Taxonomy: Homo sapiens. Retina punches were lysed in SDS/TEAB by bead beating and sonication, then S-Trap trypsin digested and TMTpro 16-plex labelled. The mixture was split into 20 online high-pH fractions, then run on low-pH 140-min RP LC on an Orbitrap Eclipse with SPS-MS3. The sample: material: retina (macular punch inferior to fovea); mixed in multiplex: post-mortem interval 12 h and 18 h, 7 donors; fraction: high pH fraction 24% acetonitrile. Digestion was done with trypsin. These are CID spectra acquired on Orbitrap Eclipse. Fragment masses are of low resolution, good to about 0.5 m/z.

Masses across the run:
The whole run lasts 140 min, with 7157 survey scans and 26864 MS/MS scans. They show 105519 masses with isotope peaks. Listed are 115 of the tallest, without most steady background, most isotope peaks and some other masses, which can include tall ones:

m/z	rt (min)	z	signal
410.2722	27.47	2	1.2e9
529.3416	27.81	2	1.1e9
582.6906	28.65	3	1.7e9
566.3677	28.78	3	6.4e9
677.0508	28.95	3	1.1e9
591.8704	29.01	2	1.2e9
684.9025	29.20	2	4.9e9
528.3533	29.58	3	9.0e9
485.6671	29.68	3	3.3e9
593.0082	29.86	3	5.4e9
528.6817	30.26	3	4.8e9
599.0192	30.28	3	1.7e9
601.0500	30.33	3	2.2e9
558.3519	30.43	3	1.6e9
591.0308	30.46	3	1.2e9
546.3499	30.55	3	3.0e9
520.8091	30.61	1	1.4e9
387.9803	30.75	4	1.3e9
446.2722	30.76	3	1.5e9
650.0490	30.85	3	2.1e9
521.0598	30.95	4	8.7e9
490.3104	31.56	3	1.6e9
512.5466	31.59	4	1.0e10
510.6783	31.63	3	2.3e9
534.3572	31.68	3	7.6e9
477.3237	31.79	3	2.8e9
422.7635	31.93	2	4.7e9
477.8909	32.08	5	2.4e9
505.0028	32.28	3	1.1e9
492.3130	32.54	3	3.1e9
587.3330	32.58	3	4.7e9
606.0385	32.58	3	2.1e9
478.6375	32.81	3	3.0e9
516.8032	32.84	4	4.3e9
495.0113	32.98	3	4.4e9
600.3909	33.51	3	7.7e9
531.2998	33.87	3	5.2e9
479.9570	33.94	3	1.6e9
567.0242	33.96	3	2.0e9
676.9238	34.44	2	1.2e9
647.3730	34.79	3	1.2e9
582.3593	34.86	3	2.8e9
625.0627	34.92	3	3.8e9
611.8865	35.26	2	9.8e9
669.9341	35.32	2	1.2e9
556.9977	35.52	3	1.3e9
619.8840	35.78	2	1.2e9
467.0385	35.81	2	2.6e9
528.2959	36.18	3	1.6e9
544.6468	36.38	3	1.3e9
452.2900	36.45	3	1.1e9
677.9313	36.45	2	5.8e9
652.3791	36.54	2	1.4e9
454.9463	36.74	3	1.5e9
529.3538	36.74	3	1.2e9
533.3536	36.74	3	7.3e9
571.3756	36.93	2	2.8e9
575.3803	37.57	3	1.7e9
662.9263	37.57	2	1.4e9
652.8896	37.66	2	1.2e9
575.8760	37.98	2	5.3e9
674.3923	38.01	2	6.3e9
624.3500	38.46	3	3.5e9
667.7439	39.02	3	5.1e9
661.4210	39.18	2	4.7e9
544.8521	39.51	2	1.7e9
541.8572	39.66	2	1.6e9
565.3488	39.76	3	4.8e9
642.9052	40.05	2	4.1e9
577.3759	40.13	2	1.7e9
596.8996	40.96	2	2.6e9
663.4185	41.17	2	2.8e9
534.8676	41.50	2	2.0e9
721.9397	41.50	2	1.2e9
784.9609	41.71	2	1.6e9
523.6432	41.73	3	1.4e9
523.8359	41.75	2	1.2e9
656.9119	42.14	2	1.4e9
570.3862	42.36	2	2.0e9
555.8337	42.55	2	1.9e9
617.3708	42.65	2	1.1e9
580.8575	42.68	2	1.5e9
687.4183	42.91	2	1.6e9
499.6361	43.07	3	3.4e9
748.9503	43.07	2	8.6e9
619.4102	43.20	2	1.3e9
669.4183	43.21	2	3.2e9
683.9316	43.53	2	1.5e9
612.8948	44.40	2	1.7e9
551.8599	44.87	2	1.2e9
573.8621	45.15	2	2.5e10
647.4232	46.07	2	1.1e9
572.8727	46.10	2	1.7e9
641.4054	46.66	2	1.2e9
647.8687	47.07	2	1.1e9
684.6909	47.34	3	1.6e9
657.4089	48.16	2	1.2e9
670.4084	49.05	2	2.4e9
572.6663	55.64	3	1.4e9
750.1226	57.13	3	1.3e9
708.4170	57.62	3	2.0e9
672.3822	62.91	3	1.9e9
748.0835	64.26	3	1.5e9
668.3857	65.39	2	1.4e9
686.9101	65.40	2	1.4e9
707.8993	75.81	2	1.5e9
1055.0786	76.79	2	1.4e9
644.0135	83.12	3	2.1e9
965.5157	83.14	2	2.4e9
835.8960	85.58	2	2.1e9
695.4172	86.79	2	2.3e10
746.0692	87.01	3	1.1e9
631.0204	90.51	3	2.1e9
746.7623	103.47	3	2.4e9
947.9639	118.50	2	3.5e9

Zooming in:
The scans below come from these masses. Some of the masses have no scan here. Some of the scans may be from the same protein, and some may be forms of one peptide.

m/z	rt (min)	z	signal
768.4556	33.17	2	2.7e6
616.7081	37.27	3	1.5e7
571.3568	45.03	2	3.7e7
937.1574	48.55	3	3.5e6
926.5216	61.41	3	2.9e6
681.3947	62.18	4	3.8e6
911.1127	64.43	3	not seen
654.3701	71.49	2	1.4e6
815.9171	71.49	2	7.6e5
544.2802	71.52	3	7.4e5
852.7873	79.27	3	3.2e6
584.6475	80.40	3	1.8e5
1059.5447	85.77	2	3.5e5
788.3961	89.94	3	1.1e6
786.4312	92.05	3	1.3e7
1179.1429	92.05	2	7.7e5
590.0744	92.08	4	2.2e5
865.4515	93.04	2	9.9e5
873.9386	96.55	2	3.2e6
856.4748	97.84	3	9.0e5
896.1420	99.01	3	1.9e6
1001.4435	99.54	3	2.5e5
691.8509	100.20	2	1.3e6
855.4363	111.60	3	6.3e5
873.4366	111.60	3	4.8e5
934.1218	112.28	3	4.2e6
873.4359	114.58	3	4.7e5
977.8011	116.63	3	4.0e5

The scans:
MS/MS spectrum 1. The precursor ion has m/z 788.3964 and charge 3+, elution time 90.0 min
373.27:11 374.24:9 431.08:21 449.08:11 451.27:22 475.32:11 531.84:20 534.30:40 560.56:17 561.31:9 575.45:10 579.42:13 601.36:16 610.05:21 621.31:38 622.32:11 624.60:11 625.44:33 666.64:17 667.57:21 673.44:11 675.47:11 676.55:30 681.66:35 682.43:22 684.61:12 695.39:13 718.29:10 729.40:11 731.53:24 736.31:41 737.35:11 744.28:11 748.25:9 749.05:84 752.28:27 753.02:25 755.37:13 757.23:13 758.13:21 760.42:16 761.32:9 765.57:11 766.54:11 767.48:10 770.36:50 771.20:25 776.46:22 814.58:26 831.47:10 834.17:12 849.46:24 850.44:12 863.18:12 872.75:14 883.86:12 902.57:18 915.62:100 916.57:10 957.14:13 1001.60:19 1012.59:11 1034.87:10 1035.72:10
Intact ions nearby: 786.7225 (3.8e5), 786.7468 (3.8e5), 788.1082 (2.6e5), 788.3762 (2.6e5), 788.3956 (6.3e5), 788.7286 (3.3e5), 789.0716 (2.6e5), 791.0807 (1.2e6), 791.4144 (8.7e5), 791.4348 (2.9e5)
Best candidate: [TMTpro]-GLPTLEFSDSYLDSPDFR
Assignment confidence: very strong, 99%
Also possible: none found
Assignments:
475.32  b2
534.30  y4
621.31  y5
622.32  y5 isotope
673.44  b4
676.55  b10++
718.29  y6-H2O
736.31  y6
737.35  y6 isotope
749.05  b11-H2O++
758.13  b11++
814.58  b12++
831.47  y7-H2O
849.46  y7
850.44  y7 isotope
915.62  b6 or b14++
1001.60  y17++
1012.59  y8

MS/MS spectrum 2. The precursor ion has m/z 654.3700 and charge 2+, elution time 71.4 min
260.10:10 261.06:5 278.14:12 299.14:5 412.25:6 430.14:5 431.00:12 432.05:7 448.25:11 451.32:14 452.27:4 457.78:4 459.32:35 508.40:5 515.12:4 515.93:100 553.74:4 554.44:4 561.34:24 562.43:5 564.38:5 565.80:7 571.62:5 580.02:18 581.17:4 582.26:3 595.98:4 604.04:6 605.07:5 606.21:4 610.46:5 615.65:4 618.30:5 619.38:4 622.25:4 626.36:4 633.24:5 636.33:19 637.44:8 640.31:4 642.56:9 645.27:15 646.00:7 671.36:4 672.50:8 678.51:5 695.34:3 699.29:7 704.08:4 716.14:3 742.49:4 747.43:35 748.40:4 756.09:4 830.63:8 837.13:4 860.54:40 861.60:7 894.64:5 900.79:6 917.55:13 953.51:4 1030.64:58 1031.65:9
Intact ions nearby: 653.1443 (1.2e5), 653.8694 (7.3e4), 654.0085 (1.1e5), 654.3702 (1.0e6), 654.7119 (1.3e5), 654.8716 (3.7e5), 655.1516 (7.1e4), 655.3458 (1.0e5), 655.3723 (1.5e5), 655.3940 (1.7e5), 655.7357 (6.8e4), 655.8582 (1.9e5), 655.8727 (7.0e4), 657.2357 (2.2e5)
Best candidate: [TMTpro]-AGQSVIGLQM
Assignment confidence: very strong, 99%
Also possible: none found
Assignments:
260.10  y2-H2O
278.14  y2
448.25  y4
561.34  y5 or b3
645.27  precursor-H2O++
747.43  y7
748.40  y7 isotope
860.54  b6
861.60  b6 isotope
917.55  b7
1030.64  b8
1031.65  b8 isotope

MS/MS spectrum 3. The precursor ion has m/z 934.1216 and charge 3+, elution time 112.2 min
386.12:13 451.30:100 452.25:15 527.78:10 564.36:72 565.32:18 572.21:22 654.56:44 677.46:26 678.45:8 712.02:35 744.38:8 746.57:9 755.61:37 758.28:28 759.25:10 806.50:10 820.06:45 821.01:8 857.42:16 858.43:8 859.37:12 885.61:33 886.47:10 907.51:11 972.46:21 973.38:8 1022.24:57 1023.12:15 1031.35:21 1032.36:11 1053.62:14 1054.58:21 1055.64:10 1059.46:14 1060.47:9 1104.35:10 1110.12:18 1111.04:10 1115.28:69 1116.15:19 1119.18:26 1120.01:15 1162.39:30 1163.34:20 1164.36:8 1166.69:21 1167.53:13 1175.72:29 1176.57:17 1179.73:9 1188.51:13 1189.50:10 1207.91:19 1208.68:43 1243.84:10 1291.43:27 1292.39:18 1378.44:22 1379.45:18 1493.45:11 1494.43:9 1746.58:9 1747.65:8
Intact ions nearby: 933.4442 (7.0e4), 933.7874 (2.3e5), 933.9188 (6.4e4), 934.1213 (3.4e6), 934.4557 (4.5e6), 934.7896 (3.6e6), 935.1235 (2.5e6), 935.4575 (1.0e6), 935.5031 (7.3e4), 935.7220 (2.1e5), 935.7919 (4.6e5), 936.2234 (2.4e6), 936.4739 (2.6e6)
Best candidate: [Acetyl]-TGNAGEWC[Carbamidomethyl]LMESDPGVFTELIK[TMTpro]
Assignment confidence: very strong, 99%
Also possible: none found
Assignments:
386.12  b4
451.30  y1
452.25  y1 isotope
527.78  y6++
564.36  y2
565.32  y2 isotope
572.21  b6
654.56  y9++
677.46  y3
678.45  y3 isotope
712.02  y10++
755.61  y11++
758.28  b7
759.25  b7 isotope
806.50  y4
820.06  y12++
885.61  y13++
907.51  y5
1022.24  y15++
1031.35  b9
1032.36  b9 isotope
1053.62  b19-H2O++
1054.58  y6
1055.64  y6 isotope
1110.12  b20-H2O++
1115.28  y16++
1119.18  b20++
1162.39  b10
1163.34  b10 isotope
1166.69  b21-H2O++
1175.72  b21++
1179.73  y17++
1207.91  y18++
1243.84  y19++
1291.43  b11
1292.39  b11 isotope
1378.44  b12
1379.45  b12 isotope
1493.45  b13
1494.43  b13 isotope
1746.58  b16
1747.65  b16 isotope

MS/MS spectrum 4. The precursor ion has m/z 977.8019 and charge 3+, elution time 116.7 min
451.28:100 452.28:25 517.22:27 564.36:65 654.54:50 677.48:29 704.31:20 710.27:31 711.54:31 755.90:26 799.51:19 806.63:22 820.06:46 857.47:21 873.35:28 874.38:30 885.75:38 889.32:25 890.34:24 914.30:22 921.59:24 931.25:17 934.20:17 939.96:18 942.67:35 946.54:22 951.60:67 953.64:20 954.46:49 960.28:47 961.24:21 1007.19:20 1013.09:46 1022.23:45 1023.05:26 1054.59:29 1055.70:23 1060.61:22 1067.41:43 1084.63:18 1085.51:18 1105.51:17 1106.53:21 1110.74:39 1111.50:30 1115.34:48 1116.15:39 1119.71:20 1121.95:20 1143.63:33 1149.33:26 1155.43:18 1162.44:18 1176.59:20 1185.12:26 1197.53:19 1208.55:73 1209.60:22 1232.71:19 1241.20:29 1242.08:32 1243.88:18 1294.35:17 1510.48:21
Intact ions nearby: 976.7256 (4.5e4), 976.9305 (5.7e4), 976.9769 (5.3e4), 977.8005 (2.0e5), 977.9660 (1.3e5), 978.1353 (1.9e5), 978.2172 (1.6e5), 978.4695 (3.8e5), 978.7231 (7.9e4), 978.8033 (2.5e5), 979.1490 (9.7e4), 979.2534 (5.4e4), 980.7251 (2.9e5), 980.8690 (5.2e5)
Relative to scan 3, the neutral mass is about 131.04 Da heavier. Recurring here: that scan's y4, y6, y9++, y12++, y13++, y15++, y16++ and y19++. Moved by the same mass, divided by the ion's charge: scan 3's b4 to 517.22 (b5 here), b7 to 889.32 (b8 here), b9 to 1162.44 (b10 here), b21++ to 1241.20 (b22++ here).
Best candidate: [Acetyl]-MTGNAGEWC[Carbamidomethyl]LMESDPGVFTELIK[TMTpro]
Assignment confidence: very strong, 99%
Also possible: none found
Assignments:
451.28  y1
452.28  y1 isotope
517.22  b5
564.36  y2
654.54  y9++
677.48  y3
806.63  y4
820.06  y12++
885.75  y13++
889.32  b8
1013.09  b18++
1022.23  y15++
1054.59  y6
1055.70  y6 isotope
1115.34  y16++
1162.44  b10
1208.55  y18++
1241.20  b22++
1243.88  y19++

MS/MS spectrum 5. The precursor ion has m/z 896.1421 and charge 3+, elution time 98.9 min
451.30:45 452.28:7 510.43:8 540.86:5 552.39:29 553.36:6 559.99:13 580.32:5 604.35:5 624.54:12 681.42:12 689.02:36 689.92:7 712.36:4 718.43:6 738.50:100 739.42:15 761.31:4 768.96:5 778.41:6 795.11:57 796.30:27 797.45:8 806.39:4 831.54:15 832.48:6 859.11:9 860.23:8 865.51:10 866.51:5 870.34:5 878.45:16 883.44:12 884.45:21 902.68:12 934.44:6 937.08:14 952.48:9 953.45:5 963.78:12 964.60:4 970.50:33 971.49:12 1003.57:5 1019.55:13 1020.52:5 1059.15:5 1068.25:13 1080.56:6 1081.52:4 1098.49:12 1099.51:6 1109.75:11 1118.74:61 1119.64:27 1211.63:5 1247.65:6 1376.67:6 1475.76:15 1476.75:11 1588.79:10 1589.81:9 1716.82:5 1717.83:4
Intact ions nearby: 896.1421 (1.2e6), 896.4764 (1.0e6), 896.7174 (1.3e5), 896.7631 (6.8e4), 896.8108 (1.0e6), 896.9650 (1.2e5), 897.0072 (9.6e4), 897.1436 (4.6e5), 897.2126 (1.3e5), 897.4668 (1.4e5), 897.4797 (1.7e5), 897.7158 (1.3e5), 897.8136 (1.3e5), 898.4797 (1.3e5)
Best candidate: [TMTpro]-N[Deamidated]ALNIGMVEEVLQSSDETK[TMTpro]
Assignment confidence: moderate, 70%
Also possible: [TMTpro]-NALN[Deamidated]IGMVEEVLQSSDETK[TMTpro] (very weak, 25%)
The peaks do not settle the modification site.
Assignments for the first candidate:
451.30  y1
452.28  y1 isotope
552.39  y2
553.36  y2 isotope
559.99  b8++
604.35  b3
624.54  b9++
681.42  y3
689.02  b10++
718.43  b4
738.50  b11++
778.41  y4-H2O
795.11  b12++
831.54  b5
832.48  b5 isotope
859.11  b13++
865.51  y5-H2O
883.44  y5
902.68  b14++
937.08  b15-H2O++
952.48  y6-H2O
970.50  y6
971.49  y6 isotope
1003.57  b16++
1019.55  b7
1020.52  b7 isotope
1059.15  b17-H2O++
1068.25  b17++
1080.56  y7-H2O
1098.49  y7 or y17++
1109.75  b18-H2O++
1118.74  b18++
1211.63  y8
1247.65  b9
1376.67  b10
1475.76  b11
1476.75  b11 isotope
1588.79  b12
1589.81  b12 isotope
1716.82  b13
1717.83  b13 isotope

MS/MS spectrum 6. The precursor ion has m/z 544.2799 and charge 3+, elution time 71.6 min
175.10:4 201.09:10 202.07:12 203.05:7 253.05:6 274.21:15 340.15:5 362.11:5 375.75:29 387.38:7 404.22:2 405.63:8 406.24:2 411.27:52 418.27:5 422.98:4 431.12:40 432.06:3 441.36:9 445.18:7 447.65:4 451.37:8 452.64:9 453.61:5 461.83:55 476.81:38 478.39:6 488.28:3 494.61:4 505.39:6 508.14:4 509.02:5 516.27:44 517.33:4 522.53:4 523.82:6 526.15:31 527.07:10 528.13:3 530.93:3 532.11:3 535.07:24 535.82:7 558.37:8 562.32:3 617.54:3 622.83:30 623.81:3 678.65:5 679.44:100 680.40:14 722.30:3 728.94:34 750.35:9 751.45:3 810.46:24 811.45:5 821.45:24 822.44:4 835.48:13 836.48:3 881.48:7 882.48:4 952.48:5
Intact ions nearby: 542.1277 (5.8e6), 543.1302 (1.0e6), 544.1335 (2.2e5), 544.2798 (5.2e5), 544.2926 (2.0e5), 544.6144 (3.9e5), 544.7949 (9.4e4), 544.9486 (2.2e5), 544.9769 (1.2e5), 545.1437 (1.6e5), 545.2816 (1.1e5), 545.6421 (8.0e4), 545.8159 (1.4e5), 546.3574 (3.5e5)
Best candidate: [TMTpro]-DMAGAAMYELVR
Assignment confidence: very strong, 99%
Also possible: none found
Assignments:
175.10  y1
274.21  y2
375.75  b5++
387.38  y3
405.63  y6++
411.27  b6++
441.36  y7++
476.81  y8++ or b7++
505.39  y9++
516.27  y4
517.33  y4 isotope
558.37  b8++
622.83  b9++
679.44  y5
680.40  y5 isotope
728.94  b11++
750.35  b5
751.45  b5 isotope
810.46  y6
811.45  y6 isotope
821.45  b6
822.44  b6 isotope
881.48  y7
882.48  y7 isotope

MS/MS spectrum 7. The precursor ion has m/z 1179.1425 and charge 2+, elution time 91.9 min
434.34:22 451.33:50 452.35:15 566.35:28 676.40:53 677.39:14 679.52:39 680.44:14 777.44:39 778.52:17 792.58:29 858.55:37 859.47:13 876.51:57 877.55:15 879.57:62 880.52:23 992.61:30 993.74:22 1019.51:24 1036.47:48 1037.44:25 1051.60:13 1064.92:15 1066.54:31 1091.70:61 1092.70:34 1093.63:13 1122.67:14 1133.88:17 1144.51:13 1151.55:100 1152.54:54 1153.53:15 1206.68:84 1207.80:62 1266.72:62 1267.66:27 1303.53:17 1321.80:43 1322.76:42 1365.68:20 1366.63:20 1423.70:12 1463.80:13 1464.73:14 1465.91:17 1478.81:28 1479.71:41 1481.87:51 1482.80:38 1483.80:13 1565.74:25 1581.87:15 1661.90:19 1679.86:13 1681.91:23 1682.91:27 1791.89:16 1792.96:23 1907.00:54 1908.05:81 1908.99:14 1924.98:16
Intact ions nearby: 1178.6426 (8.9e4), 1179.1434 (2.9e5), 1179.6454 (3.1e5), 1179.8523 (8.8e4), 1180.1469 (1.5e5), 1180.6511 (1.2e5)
Best candidate: [TMTpro]-ELETVC[Carbamidomethyl]N[Deamidated]DVLSLLDK[TMTpro]
Assignment confidence: very strong, 99%
Also possible: none found
Assignments:
434.34  b1 or y1-NH3
451.33  y1
452.35  y1 isotope
566.35  y2
676.40  b3
677.39  b3 isotope
679.52  y3
680.44  y3 isotope
777.44  b4
778.52  b4 isotope
792.58  y4
858.55  b5-H2O
859.47  b5-H2O isotope
876.51  b5
877.55  b5 isotope
879.57  y5
880.52  y5 isotope
992.61  y6
993.74  y6 isotope
1019.51  b6-NH3
1036.47  b6
1037.44  b6 isotope
1091.70  y7
1092.70  y7 isotope
1151.55  b7
1152.54  b7 isotope
1206.68  y8
1207.80  y8 isotope
1266.72  b8
1267.66  b8 isotope
1321.80  y9
1322.76  y9 isotope
1365.68  b9
1366.63  b9 isotope
1463.80  y10-H2O
1464.73  y10-NH3
1478.81  b10
1481.87  y10
1482.80  y10 isotope
1565.74  b11
1661.90  b12-NH3
1681.91  y12
1682.91  y12 isotope
1791.89  b13
1792.96  y13-H2O
1907.00  b14

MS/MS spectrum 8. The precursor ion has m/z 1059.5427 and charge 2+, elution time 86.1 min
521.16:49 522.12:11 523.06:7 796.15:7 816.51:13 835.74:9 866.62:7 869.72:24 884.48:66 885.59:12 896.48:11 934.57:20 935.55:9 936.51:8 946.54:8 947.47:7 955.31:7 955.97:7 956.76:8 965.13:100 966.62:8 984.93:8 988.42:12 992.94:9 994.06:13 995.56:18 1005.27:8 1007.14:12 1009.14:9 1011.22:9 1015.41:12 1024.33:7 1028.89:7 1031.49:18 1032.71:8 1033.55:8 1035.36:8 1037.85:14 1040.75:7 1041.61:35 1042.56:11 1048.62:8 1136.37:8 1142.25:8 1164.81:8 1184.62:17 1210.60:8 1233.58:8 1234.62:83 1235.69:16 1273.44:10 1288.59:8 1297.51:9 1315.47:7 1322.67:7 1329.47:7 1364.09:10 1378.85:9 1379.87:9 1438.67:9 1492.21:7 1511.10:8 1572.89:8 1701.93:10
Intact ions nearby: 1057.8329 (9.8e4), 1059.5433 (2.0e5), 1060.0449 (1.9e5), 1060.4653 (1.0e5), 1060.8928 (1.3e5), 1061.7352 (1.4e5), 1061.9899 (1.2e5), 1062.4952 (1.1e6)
Best candidate: [TMTpro]-VNESSLNWPQLENIGN
Assignment confidence: moderate, 80%
Also possible: none found
Assignments:
866.62  y8-H2O
884.48  y8
885.59  y8 isotope
934.57  b6
935.55  b6 isotope
1031.49  b7-NH3
1048.62  b7
1184.62  y10
1234.62  b8
1235.69  b8 isotope
1572.89  b11
1701.93  b12

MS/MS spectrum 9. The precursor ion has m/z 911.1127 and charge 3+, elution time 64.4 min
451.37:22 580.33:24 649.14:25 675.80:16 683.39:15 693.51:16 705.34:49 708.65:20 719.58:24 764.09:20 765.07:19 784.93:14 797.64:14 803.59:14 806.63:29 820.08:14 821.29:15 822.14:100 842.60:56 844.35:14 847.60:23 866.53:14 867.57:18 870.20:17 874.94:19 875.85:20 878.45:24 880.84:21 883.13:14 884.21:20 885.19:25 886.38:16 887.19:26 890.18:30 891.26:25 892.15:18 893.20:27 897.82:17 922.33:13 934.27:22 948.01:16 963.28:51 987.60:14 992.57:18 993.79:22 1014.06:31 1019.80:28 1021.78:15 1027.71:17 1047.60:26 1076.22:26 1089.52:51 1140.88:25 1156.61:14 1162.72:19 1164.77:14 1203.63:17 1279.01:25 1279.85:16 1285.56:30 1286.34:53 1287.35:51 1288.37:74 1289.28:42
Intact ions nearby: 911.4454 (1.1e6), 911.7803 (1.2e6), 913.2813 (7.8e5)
Best candidate: [TMTpro]-ARPSDQVFC[Carbamidomethyl]YNPATDSWSAVR
Assignment confidence: moderate, 70%
Also possible: none found
Assignments:
683.39  b9++
705.34  y6
764.09  y13++
822.14  b11++
887.19  y15++
992.57  y9
1014.06  b15++
1089.52  y10
1203.63  y11

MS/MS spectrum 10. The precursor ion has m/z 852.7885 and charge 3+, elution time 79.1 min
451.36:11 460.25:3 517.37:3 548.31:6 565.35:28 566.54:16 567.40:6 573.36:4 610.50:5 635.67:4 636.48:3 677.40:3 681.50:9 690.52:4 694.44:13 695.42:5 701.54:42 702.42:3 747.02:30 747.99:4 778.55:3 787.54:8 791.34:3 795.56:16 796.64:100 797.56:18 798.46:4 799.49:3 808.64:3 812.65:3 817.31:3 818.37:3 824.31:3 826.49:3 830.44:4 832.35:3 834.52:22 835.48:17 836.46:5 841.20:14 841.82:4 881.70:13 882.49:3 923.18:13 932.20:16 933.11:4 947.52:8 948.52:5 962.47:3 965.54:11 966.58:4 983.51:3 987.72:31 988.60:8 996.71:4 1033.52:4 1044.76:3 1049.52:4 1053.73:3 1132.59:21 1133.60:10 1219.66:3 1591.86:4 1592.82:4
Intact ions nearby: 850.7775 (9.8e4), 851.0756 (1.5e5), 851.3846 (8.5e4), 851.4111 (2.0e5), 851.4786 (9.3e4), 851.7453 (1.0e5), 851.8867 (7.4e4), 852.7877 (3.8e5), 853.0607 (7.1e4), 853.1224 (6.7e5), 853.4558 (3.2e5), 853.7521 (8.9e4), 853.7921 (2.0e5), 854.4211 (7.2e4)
Best candidate: [TMTpro]-NLADEDAVSC[Carbamidomethyl]LVLGTENK[TMTpro]
Assignment confidence: very strong, 99%
Also possible: none found
Assignments:
451.36  y1
548.31  y2-NH3
565.35  y2
610.50  b9++
677.40  y3-NH3
681.50  b10-H2O++
694.44  y3
695.42  y3 isotope
747.02  b11++
787.54  b12-H2O++
795.56  y4
796.64  b12++
830.44  b5-NH3
834.52  y5-H2O
881.70  b14++
923.18  b15-H2O++
932.20  b15++
947.52  y6-H2O
962.47  b6
965.54  y6
966.58  y6 isotope
987.72  b16-H2O++
996.71  b16++
1033.52  b7
1053.73  b17++
1132.59  b8
1133.60  b8 isotope
1219.66  b9
1591.86  b12
1592.82  b12 isotope

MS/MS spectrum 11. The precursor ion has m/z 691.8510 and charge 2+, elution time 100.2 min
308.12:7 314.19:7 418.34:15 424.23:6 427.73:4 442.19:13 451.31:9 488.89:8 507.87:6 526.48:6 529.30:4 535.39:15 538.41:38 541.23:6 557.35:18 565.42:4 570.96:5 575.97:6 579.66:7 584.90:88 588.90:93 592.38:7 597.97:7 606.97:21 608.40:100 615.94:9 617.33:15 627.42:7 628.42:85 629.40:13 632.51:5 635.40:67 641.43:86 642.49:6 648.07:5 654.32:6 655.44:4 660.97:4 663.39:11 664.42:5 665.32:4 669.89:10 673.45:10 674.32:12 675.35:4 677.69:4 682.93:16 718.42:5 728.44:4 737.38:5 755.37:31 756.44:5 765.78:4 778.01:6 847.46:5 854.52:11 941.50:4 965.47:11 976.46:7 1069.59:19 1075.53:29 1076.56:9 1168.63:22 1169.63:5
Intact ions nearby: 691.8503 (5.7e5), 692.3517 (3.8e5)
Best candidate: [TMTpro]-NWIEEVTGM
Assignment confidence: moderate, 75%
Also possible: none found
Assignments:
308.12  y3
682.93  precursor-H2O++
718.42  b3
847.46  b4
976.46  b5
1075.53  b6
1076.56  b6 isotope

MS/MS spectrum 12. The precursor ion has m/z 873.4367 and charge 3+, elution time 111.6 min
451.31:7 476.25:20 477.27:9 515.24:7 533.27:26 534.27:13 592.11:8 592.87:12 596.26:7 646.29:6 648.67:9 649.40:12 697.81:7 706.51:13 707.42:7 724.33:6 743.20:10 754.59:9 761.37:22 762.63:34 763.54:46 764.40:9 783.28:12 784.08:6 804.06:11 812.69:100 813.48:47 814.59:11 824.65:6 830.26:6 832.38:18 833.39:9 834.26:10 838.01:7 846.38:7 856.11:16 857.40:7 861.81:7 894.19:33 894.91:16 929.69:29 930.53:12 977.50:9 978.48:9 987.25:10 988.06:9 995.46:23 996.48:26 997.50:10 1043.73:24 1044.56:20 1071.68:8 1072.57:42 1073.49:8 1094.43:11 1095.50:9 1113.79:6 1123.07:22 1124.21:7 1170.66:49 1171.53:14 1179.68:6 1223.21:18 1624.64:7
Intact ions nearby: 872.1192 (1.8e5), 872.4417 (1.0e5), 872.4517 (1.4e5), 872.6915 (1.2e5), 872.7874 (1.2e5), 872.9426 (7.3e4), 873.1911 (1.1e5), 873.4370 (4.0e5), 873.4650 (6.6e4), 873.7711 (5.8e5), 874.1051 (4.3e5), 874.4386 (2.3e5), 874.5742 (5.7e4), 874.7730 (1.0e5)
Best candidate: [TMTpro]-N[Deamidated]GSC[Carbamidomethyl]SSDGLLDLVYADLGTLSR
Assignment confidence: strong, 85%
Also possible: none found
Assignments:
476.25  y4
515.24  y5-H2O
533.27  y5
646.29  y6
706.51  b11++
724.33  b4
761.37  y7
762.63  b12++
783.28  a5
812.69  b13++
832.38  y8
833.39  y8 isotope
894.19  b14++
929.69  b15++
977.50  y9-H2O
987.25  b16++
995.46  y9
1043.73  b17++
1071.68  y20++
1094.43  y10
1095.50  y10 isotope

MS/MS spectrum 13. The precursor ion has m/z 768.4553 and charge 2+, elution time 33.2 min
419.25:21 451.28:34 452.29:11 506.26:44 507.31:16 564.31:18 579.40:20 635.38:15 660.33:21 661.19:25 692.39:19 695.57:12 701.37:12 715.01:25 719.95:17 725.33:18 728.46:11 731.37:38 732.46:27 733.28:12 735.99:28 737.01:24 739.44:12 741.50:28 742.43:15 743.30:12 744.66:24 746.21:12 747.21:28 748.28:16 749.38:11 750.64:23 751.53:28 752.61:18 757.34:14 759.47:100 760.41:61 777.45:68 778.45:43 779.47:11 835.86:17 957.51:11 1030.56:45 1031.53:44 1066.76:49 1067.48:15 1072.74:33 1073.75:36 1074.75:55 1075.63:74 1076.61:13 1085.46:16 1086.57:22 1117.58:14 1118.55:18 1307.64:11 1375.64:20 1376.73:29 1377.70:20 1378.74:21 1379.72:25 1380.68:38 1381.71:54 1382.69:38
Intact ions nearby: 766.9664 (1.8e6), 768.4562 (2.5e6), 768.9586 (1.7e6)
Best candidate: [TMTpro]-NSPGVPTGAK[TMTpro]
Assignment confidence: very strong, 99%
Also possible: none found
Assignments:
419.25  b1
451.28  y1
452.29  y1 isotope
506.26  b2
507.31  b2 isotope
579.40  y3
660.33  b4
759.47  precursor-H2O++
777.45  y5
778.45  y5 isotope
957.51  b7
1030.56  y8
1067.48  b9-H2O
1085.46  b9
1117.58  y9

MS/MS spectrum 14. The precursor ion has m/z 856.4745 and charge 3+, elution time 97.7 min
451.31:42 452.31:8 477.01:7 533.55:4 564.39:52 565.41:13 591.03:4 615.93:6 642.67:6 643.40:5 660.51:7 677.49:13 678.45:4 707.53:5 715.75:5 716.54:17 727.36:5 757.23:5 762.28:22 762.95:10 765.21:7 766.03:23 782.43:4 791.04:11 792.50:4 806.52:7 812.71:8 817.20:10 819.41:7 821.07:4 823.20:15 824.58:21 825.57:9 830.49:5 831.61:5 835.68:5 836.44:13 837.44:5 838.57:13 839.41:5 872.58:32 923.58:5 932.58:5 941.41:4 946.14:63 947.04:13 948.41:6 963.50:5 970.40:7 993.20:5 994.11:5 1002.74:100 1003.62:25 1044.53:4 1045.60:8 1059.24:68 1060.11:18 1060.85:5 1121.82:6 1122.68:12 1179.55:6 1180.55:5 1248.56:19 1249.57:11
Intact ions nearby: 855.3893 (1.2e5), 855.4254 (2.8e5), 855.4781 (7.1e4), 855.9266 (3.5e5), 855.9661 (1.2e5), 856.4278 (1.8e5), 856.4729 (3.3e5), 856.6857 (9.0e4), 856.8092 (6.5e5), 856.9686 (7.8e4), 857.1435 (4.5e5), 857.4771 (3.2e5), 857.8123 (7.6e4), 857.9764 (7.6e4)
Best candidate: [TMTpro]-EGDETPN[Deamidated]SIPADIVFIIK[TMTpro]
Assignment confidence: moderate, 80%
Also possible: none found
Assignments:
451.31  y1
452.31  y1 isotope
564.39  y2
565.41  y2 isotope
677.49  y3
678.45  y3 isotope
806.52  y4-H2O
823.20  b13++
824.58  y4
825.57  y4 isotope
836.44  b5
837.44  b5 isotope
872.58  b14++
923.58  y5
946.14  b15++
1002.74  b16++
1059.24  b17++
1248.56  b9
1249.57  b9 isotope

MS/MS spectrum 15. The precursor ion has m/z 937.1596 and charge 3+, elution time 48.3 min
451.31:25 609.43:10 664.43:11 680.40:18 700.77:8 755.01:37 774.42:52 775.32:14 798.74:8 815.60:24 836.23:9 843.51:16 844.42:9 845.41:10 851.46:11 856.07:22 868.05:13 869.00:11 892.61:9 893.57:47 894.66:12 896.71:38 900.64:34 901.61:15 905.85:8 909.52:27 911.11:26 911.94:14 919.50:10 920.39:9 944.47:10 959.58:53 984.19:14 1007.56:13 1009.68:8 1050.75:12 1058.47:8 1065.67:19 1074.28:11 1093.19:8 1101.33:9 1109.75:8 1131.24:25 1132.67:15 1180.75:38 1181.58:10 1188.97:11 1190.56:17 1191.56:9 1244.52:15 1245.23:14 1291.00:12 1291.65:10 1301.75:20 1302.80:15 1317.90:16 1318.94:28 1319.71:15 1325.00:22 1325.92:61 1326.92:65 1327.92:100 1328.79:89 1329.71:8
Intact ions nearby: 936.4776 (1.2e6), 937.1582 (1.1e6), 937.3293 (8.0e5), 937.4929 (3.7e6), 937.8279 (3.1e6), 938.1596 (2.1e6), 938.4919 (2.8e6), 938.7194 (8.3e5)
Best candidate: [TMTpro]-GAQVNAVNQN[Deamidated]GC[Carbamidomethyl]TPLHYAASK[TMTpro]
Assignment confidence: strong, 95%
Also possible: none found
Assignments:
451.31  y1
609.43  y3
680.40  y4
755.01  y11++
774.42  b5
775.32  b5 isotope
843.51  y5
844.42  y5 isotope
845.41  b6
944.47  b7
984.19  b16++
1009.68  y16-H2O++
1065.67  b17++
1101.33  b18++
1190.56  y8
1191.56  y8 isotope
1291.65  y9
1301.75  b10
1302.80  b10 isotope

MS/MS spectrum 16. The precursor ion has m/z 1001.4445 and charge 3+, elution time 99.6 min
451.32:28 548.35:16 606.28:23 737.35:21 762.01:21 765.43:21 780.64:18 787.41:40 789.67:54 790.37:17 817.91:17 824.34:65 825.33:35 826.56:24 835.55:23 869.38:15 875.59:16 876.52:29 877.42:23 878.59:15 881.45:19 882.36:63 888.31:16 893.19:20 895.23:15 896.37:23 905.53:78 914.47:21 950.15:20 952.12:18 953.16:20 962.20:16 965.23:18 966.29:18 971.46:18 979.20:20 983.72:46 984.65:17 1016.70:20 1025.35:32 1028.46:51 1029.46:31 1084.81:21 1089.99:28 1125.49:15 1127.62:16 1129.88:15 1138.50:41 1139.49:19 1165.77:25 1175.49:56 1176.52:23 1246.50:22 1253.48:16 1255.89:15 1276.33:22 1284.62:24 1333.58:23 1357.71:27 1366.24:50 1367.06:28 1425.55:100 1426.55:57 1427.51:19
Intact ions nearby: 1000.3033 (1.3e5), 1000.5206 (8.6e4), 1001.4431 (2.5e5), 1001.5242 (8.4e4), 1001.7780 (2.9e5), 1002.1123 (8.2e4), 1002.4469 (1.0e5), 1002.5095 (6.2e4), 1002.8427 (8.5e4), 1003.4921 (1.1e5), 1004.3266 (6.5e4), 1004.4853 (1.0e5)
Best candidate: [TMTpro]-DSEEMEIDGDPFSAFGFSMNGYPR
Assignment confidence: very strong, 99%
Also possible: none found
Assignments:
606.28  y5
737.35  y6
765.43  b4
789.67  y14++
824.34  y7
825.33  y7 isotope
835.55  b12++
875.59  y16++
896.37  b5
905.53  b14-H2O++
914.47  b14++
971.46  y8
1016.70  b16++
1025.35  b6
1028.46  y9
1029.46  y9 isotope
1089.99  b17++
1138.50  b7
1139.49  b7 isotope
1175.49  y10
1176.52  y10 isotope
1246.50  y11
1253.48  b8
1284.62  b21++
1333.58  y12
1366.24  b22++
1425.55  b10
1426.55  b10 isotope

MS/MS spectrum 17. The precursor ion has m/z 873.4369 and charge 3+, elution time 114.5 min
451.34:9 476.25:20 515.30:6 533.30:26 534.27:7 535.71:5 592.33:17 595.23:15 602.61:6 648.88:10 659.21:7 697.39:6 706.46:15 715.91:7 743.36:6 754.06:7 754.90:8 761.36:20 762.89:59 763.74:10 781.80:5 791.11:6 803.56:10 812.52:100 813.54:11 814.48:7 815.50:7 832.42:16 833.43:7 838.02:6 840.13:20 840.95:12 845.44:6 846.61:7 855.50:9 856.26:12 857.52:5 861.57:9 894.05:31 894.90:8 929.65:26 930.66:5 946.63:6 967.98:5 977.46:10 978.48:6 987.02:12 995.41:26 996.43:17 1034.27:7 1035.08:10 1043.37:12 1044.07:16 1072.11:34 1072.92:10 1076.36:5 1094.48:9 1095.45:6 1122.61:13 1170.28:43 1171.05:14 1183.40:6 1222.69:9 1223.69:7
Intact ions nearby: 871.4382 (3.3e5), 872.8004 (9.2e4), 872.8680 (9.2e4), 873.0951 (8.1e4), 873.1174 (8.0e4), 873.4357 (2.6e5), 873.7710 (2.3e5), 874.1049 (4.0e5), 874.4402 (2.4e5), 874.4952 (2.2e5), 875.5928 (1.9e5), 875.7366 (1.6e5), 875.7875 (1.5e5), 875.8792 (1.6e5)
Same precursor as scan 12, but 3 min later. Shared peaks include that scan's b15++, b16++, b17++, y4, y5, y7, y8 and y10.
Best candidate: [TMTpro]-N[Deamidated]GSC[Carbamidomethyl]SSDGLLDLVYADLGTLSR
Assignment confidence: strong, 85%
Also possible: none found
Assignments:
476.25  y4
515.30  y5-H2O
533.30  y5
534.27  y5 isotope
697.39  b11-H2O++
706.46  b11++
743.36  y7-H2O
761.36  y7
762.89  b12++
803.56  y15++ or b13-H2O++
812.52  b13++
832.42  y8
833.43  y8 isotope
894.05  b14++
929.65  b15++
977.46  y9-H2O
987.02  b16++
995.41  y9 or b7-H2O
1043.37  b17++
1072.11  b18++
1094.48  y10
1095.45  y10 isotope
1122.61  b19++
1170.28  b20-H2O++
1183.40  b9
1222.69  b21++

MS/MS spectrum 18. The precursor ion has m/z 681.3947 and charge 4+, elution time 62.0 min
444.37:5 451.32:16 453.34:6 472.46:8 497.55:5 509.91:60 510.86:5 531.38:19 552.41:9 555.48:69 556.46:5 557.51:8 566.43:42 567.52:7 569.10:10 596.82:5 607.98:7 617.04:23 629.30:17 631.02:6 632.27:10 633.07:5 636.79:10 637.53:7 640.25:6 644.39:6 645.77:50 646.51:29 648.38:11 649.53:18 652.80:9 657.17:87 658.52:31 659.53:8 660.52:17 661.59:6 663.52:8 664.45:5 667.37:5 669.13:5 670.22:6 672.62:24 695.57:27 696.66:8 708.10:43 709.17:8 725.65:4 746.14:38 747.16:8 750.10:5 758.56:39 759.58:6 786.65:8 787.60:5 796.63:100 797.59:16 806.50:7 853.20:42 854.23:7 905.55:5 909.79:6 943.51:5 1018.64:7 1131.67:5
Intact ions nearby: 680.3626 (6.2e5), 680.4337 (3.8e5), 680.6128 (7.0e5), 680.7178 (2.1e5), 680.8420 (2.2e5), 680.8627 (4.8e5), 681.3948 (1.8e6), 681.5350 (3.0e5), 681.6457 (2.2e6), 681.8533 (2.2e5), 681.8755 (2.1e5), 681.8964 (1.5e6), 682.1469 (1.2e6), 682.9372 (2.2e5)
Best candidate: [TMTpro]-GISQTNLITTVT[Phospho]PEK[TMTpro]K[TMTpro]
Assignment confidence: very strong, 98%
Also possible: none found
Assignments:
451.32  y1
509.91  b7++
531.38  y8+++
555.48  y4++
566.43  b8++
569.10  y9+++
617.04  b9++
657.17  precursor-H3PO4++++
658.52  b10-H2O++
667.37  b10++
695.57  y6++
708.10  b11-H2O++
746.14  y7++
758.56  b12-H3PO4++
796.63  y8++
853.20  y9++
905.55  b6
909.79  y10++
1018.64  b7
1131.67  b8

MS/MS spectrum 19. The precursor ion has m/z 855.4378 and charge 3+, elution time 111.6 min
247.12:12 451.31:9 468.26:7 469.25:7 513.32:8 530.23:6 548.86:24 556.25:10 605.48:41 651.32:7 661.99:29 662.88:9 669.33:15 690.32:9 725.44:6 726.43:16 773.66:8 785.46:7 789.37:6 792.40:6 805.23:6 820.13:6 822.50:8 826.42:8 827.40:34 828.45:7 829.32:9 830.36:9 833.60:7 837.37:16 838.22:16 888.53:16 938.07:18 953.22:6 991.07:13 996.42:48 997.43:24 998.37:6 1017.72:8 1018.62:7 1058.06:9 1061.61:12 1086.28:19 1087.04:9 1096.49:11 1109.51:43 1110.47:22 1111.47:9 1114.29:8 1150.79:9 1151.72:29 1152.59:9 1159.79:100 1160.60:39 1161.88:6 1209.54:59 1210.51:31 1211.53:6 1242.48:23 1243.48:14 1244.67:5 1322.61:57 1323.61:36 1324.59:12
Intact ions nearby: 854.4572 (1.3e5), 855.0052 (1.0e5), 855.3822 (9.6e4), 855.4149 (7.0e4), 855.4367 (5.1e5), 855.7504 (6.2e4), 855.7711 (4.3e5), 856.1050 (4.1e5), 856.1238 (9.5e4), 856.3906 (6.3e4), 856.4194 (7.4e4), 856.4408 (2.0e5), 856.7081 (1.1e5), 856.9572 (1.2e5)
Best candidate: [TMTpro]-FSLDEEAILPDQIVC[Carbamidomethyl]SPVPM
Assignment confidence: strong, 90%
Also possible: none found
Assignments:
247.12  y2
530.23  y5
548.86  b7++
605.48  b8++
661.99  b9++
690.32  y6
789.37  y7
888.53  b13++
938.07  b14++
1061.61  b16++
1096.49  b7
1150.79  b18-H2O++
1159.79  b18++
1209.54  b8
1210.51  b8 isotope
1242.48  y11
1243.48  y11 isotope
1322.61  b9
1323.61  b9 isotope

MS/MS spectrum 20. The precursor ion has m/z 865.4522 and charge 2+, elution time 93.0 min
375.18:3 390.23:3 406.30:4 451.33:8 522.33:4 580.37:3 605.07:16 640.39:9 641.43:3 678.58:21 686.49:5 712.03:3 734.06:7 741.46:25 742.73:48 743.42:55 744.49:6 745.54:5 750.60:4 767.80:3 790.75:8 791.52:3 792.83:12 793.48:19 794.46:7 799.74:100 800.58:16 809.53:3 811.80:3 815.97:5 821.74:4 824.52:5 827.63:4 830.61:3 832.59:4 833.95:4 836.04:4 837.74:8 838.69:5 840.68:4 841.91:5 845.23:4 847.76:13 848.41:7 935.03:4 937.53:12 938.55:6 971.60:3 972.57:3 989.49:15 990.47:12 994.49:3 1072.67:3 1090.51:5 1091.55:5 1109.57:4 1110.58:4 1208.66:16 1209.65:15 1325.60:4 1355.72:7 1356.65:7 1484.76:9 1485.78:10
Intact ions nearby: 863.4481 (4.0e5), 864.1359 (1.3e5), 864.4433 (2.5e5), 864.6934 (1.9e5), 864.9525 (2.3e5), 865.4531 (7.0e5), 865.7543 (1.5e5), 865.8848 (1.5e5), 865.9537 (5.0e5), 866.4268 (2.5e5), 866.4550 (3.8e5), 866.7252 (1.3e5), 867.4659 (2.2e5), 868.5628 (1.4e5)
Best candidate: [TMTpro]-TSFTPVGDVFELN
Assignment confidence: very strong, 99%
Also possible: none found
Assignments:
375.18  y3
406.30  b1
522.33  y4
640.39  b3
641.43  b3 isotope
741.46  b4
793.48  y7
794.46  y7 isotope
937.53  b6
938.55  b6 isotope
972.57  y9-NH3
989.49  y9
990.47  y9 isotope
994.49  b7
1090.51  y10
1109.57  b8
1208.66  b9
1209.65  b9 isotope
1355.72  b10
1356.65  b10 isotope
1484.76  b11
1485.78  b11 isotope

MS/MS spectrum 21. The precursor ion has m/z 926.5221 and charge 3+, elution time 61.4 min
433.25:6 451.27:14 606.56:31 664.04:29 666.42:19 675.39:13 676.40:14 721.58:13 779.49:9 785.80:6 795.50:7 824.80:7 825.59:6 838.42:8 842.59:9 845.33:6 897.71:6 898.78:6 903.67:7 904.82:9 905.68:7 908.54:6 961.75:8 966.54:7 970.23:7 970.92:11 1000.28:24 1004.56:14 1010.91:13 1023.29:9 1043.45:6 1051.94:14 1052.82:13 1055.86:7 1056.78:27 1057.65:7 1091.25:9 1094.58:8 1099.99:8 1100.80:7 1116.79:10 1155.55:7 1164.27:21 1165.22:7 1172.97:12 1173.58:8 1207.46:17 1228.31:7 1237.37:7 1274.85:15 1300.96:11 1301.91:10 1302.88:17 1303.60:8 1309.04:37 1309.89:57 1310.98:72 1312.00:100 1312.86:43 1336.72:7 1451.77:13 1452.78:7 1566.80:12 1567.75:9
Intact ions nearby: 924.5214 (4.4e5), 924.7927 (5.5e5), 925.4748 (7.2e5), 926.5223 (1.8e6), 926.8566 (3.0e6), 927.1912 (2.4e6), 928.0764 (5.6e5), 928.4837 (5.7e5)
Best candidate: [TMTpro]-QLEYQQLEDDK[TMTpro]LSQK[TMTpro]
Assignment confidence: very strong, 99%
Also possible: none found
Assignments:
433.25  b1
451.27  y1
606.56  y5++
664.04  y6++
666.42  y3
675.39  b3
721.58  y7++
779.49  y4
838.42  b4
842.59  y9++
897.71  y10-H2O++
966.54  b5
970.92  y11++
1000.28  b11++
1051.94  y12++
1056.78  b12++
1091.25  b13-H2O++
1094.58  b6
1099.99  b13++
1116.79  y13++
1164.27  b14++ or y14-H2O++
1172.97  y14++
1309.89  y6-NH3
1336.72  b8
1451.77  b9
1452.78  b9 isotope
1566.80  b10
1567.75  b10 isotope

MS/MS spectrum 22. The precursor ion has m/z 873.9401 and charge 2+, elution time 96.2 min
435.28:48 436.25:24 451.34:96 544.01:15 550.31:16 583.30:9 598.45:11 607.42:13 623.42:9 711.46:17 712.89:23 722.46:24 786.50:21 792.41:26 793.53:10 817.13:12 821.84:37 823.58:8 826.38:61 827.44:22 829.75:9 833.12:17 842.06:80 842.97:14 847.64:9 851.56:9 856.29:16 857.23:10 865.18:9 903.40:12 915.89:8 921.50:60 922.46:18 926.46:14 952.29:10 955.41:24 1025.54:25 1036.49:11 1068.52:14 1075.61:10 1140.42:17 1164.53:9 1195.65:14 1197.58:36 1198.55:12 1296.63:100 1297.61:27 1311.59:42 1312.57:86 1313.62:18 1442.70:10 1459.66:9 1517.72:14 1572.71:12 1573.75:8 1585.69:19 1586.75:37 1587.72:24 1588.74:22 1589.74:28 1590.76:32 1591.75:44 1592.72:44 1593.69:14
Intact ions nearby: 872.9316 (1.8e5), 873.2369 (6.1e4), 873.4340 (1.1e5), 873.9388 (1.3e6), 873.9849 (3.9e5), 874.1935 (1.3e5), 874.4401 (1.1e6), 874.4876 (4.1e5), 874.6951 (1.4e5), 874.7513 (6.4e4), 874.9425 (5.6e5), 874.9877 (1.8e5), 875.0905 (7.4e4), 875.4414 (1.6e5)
Best candidate: [TMTpro]-MFQDEIEDFLR
Assignment confidence: very strong, 99%
Also possible: none found
Assignments:
435.28  y3
436.25  b1
550.31  y4
583.30  b2
711.46  b3
792.41  y6
793.53  y6 isotope
826.38  b4
827.44  b4 isotope
865.18  precursor-H2O++
903.40  y7-H2O
921.50  y7
922.46  y7 isotope
955.41  b5
1036.49  y8
1068.52  b6
1164.53  y9
1197.58  b7
1198.55  b7 isotope
1311.59  y10
1312.57  b8
1313.62  b8 isotope
1442.70  b9-NH3
1459.66  b9
1572.71  b10
1573.75  b10 isotope

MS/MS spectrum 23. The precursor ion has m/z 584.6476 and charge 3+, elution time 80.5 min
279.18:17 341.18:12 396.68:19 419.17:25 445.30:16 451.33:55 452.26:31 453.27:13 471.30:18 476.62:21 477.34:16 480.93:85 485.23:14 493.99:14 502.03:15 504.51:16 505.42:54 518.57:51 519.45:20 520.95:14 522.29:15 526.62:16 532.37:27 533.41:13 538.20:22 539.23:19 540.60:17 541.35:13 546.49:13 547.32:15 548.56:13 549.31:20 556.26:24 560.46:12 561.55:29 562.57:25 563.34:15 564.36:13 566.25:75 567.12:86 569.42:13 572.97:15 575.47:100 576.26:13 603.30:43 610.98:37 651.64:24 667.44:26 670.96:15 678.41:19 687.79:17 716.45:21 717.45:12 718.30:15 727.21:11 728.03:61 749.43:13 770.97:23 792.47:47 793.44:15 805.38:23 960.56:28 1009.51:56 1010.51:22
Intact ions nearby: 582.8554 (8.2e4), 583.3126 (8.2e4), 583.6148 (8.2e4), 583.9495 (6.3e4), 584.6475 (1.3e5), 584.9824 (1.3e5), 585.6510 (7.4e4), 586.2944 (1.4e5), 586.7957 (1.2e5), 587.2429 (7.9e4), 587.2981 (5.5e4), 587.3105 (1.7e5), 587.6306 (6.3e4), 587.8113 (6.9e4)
Best candidate: [TMTpro]-FPDQPFIALEDR
Assignment confidence: very strong, 99%
Also possible: none found
Assignments:
419.17  y3
480.93  y8++
518.57  b6++
532.37  y4
549.31  b2
566.25  b7-H2O++
575.47  b7++
603.30  y5
610.98  b8++
667.44  b9++
716.45  y6
717.45  y6 isotope
792.47  b4
793.44  b4 isotope
960.56  y8

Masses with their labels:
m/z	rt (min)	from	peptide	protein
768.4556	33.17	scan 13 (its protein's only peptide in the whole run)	[TMTpro]-NSPGVPTGAK[TMTpro]	GOLGA2 (rests on one peptide)
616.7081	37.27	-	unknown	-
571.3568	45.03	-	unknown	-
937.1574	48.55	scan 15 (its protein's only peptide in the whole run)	[TMTpro]-GAQVNAVNQN[Deamidated]GC[Carbamidomethyl]TPLHYAASK[TMTpro]	PSMD10 (rests on one peptide)
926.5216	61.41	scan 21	[TMTpro]-QLEYQQLEDDK[TMTpro]LSQK[TMTpro]	EPB41L3
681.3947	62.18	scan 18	[TMTpro]-GISQTNLITTVT[Phospho]PEK[TMTpro]K[TMTpro]	EPB41L3
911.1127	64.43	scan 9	[TMTpro]-ARPSDQVFC[Carbamidomethyl]YNPATDSWSAVR (uncertain)	KBTBD11, if the peptide is right
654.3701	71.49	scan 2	[TMTpro]-AGQSVIGLQM	CNN3
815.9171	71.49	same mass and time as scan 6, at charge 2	[TMTpro]-DMAGAAMYELVR	ATP6V1A
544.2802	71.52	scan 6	[TMTpro]-DMAGAAMYELVR	ATP6V1A
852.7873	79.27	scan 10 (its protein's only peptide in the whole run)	[TMTpro]-NLADEDAVSC[Carbamidomethyl]LVLGTENK[TMTpro]	BBS1 (rests on one peptide)
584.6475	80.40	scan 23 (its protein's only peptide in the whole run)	[TMTpro]-FPDQPFIALEDR	NT5M (rests on one peptide)
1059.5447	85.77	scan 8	[TMTpro]-VNESSLNWPQLENIGN (uncertain)	CNN3, if the peptide is right
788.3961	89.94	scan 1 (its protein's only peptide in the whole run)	[TMTpro]-GLPTLEFSDSYLDSPDFR	ARHGAP42 (rests on one peptide)
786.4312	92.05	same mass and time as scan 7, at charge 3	[TMTpro]-ELETVC[Carbamidomethyl]N[Deamidated]DVLSLLDK[TMTpro]	YWHAH
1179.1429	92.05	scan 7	[TMTpro]-ELETVC[Carbamidomethyl]N[Deamidated]DVLSLLDK[TMTpro]	YWHAH
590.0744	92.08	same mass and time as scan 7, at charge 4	[TMTpro]-ELETVC[Carbamidomethyl]N[Deamidated]DVLSLLDK[TMTpro]	YWHAH
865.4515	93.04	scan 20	[TMTpro]-TSFTPVGDVFELN	RPN2
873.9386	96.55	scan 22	[TMTpro]-MFQDEIEDFLR	UFL1
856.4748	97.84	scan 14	[TMTpro]-EGDETPN[Deamidated]SIPADIVFIIK[TMTpro] (uncertain)	DNAJB4, if the peptide is right
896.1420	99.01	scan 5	[TMTpro]-N[Deamidated]ALNIGMVEEVLQSSDETK[TMTpro] (site uncertain)	ECHDC1
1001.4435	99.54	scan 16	[TMTpro]-DSEEMEIDGDPFSAFGFSMNGYPR	DNAJB4
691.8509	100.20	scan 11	[TMTpro]-NWIEEVTGM (uncertain)	CNN3, if the peptide is right
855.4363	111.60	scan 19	[TMTpro]-FSLDEEAILPDQIVC[Carbamidomethyl]SPVPM	XRN2
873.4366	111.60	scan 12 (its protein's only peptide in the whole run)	[TMTpro]-N[Deamidated]GSC[Carbamidomethyl]SSDGLLDLVYADLGTLSR	HEATR5A (rests on one peptide)
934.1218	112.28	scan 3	[Acetyl]-TGNAGEWC[Carbamidomethyl]LMESDPGVFTELIK[TMTpro]	UCHL5
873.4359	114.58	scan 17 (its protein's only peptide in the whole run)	[TMTpro]-N[Deamidated]GSC[Carbamidomethyl]SSDGLLDLVYADLGTLSR	HEATR5A (rests on one peptide)
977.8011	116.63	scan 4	[Acetyl]-MTGNAGEWC[Carbamidomethyl]LMESDPGVFTELIK[TMTpro]	UCHL5

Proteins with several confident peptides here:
- Scans 3 and 4: 2 peptides of Ubiquitin carboxyl-terminal hydrolase isozyme L5 (UCHL5, Q9Y5K5). These scans cover residues 1-23 of its 329 residues.
- Scans 18 and 21: 2 peptides of Band 4.1-like protein 3 (EPB41L3, Q9Y2J2). These scans cover residues 76-90 and 458-473 of its 1087 residues.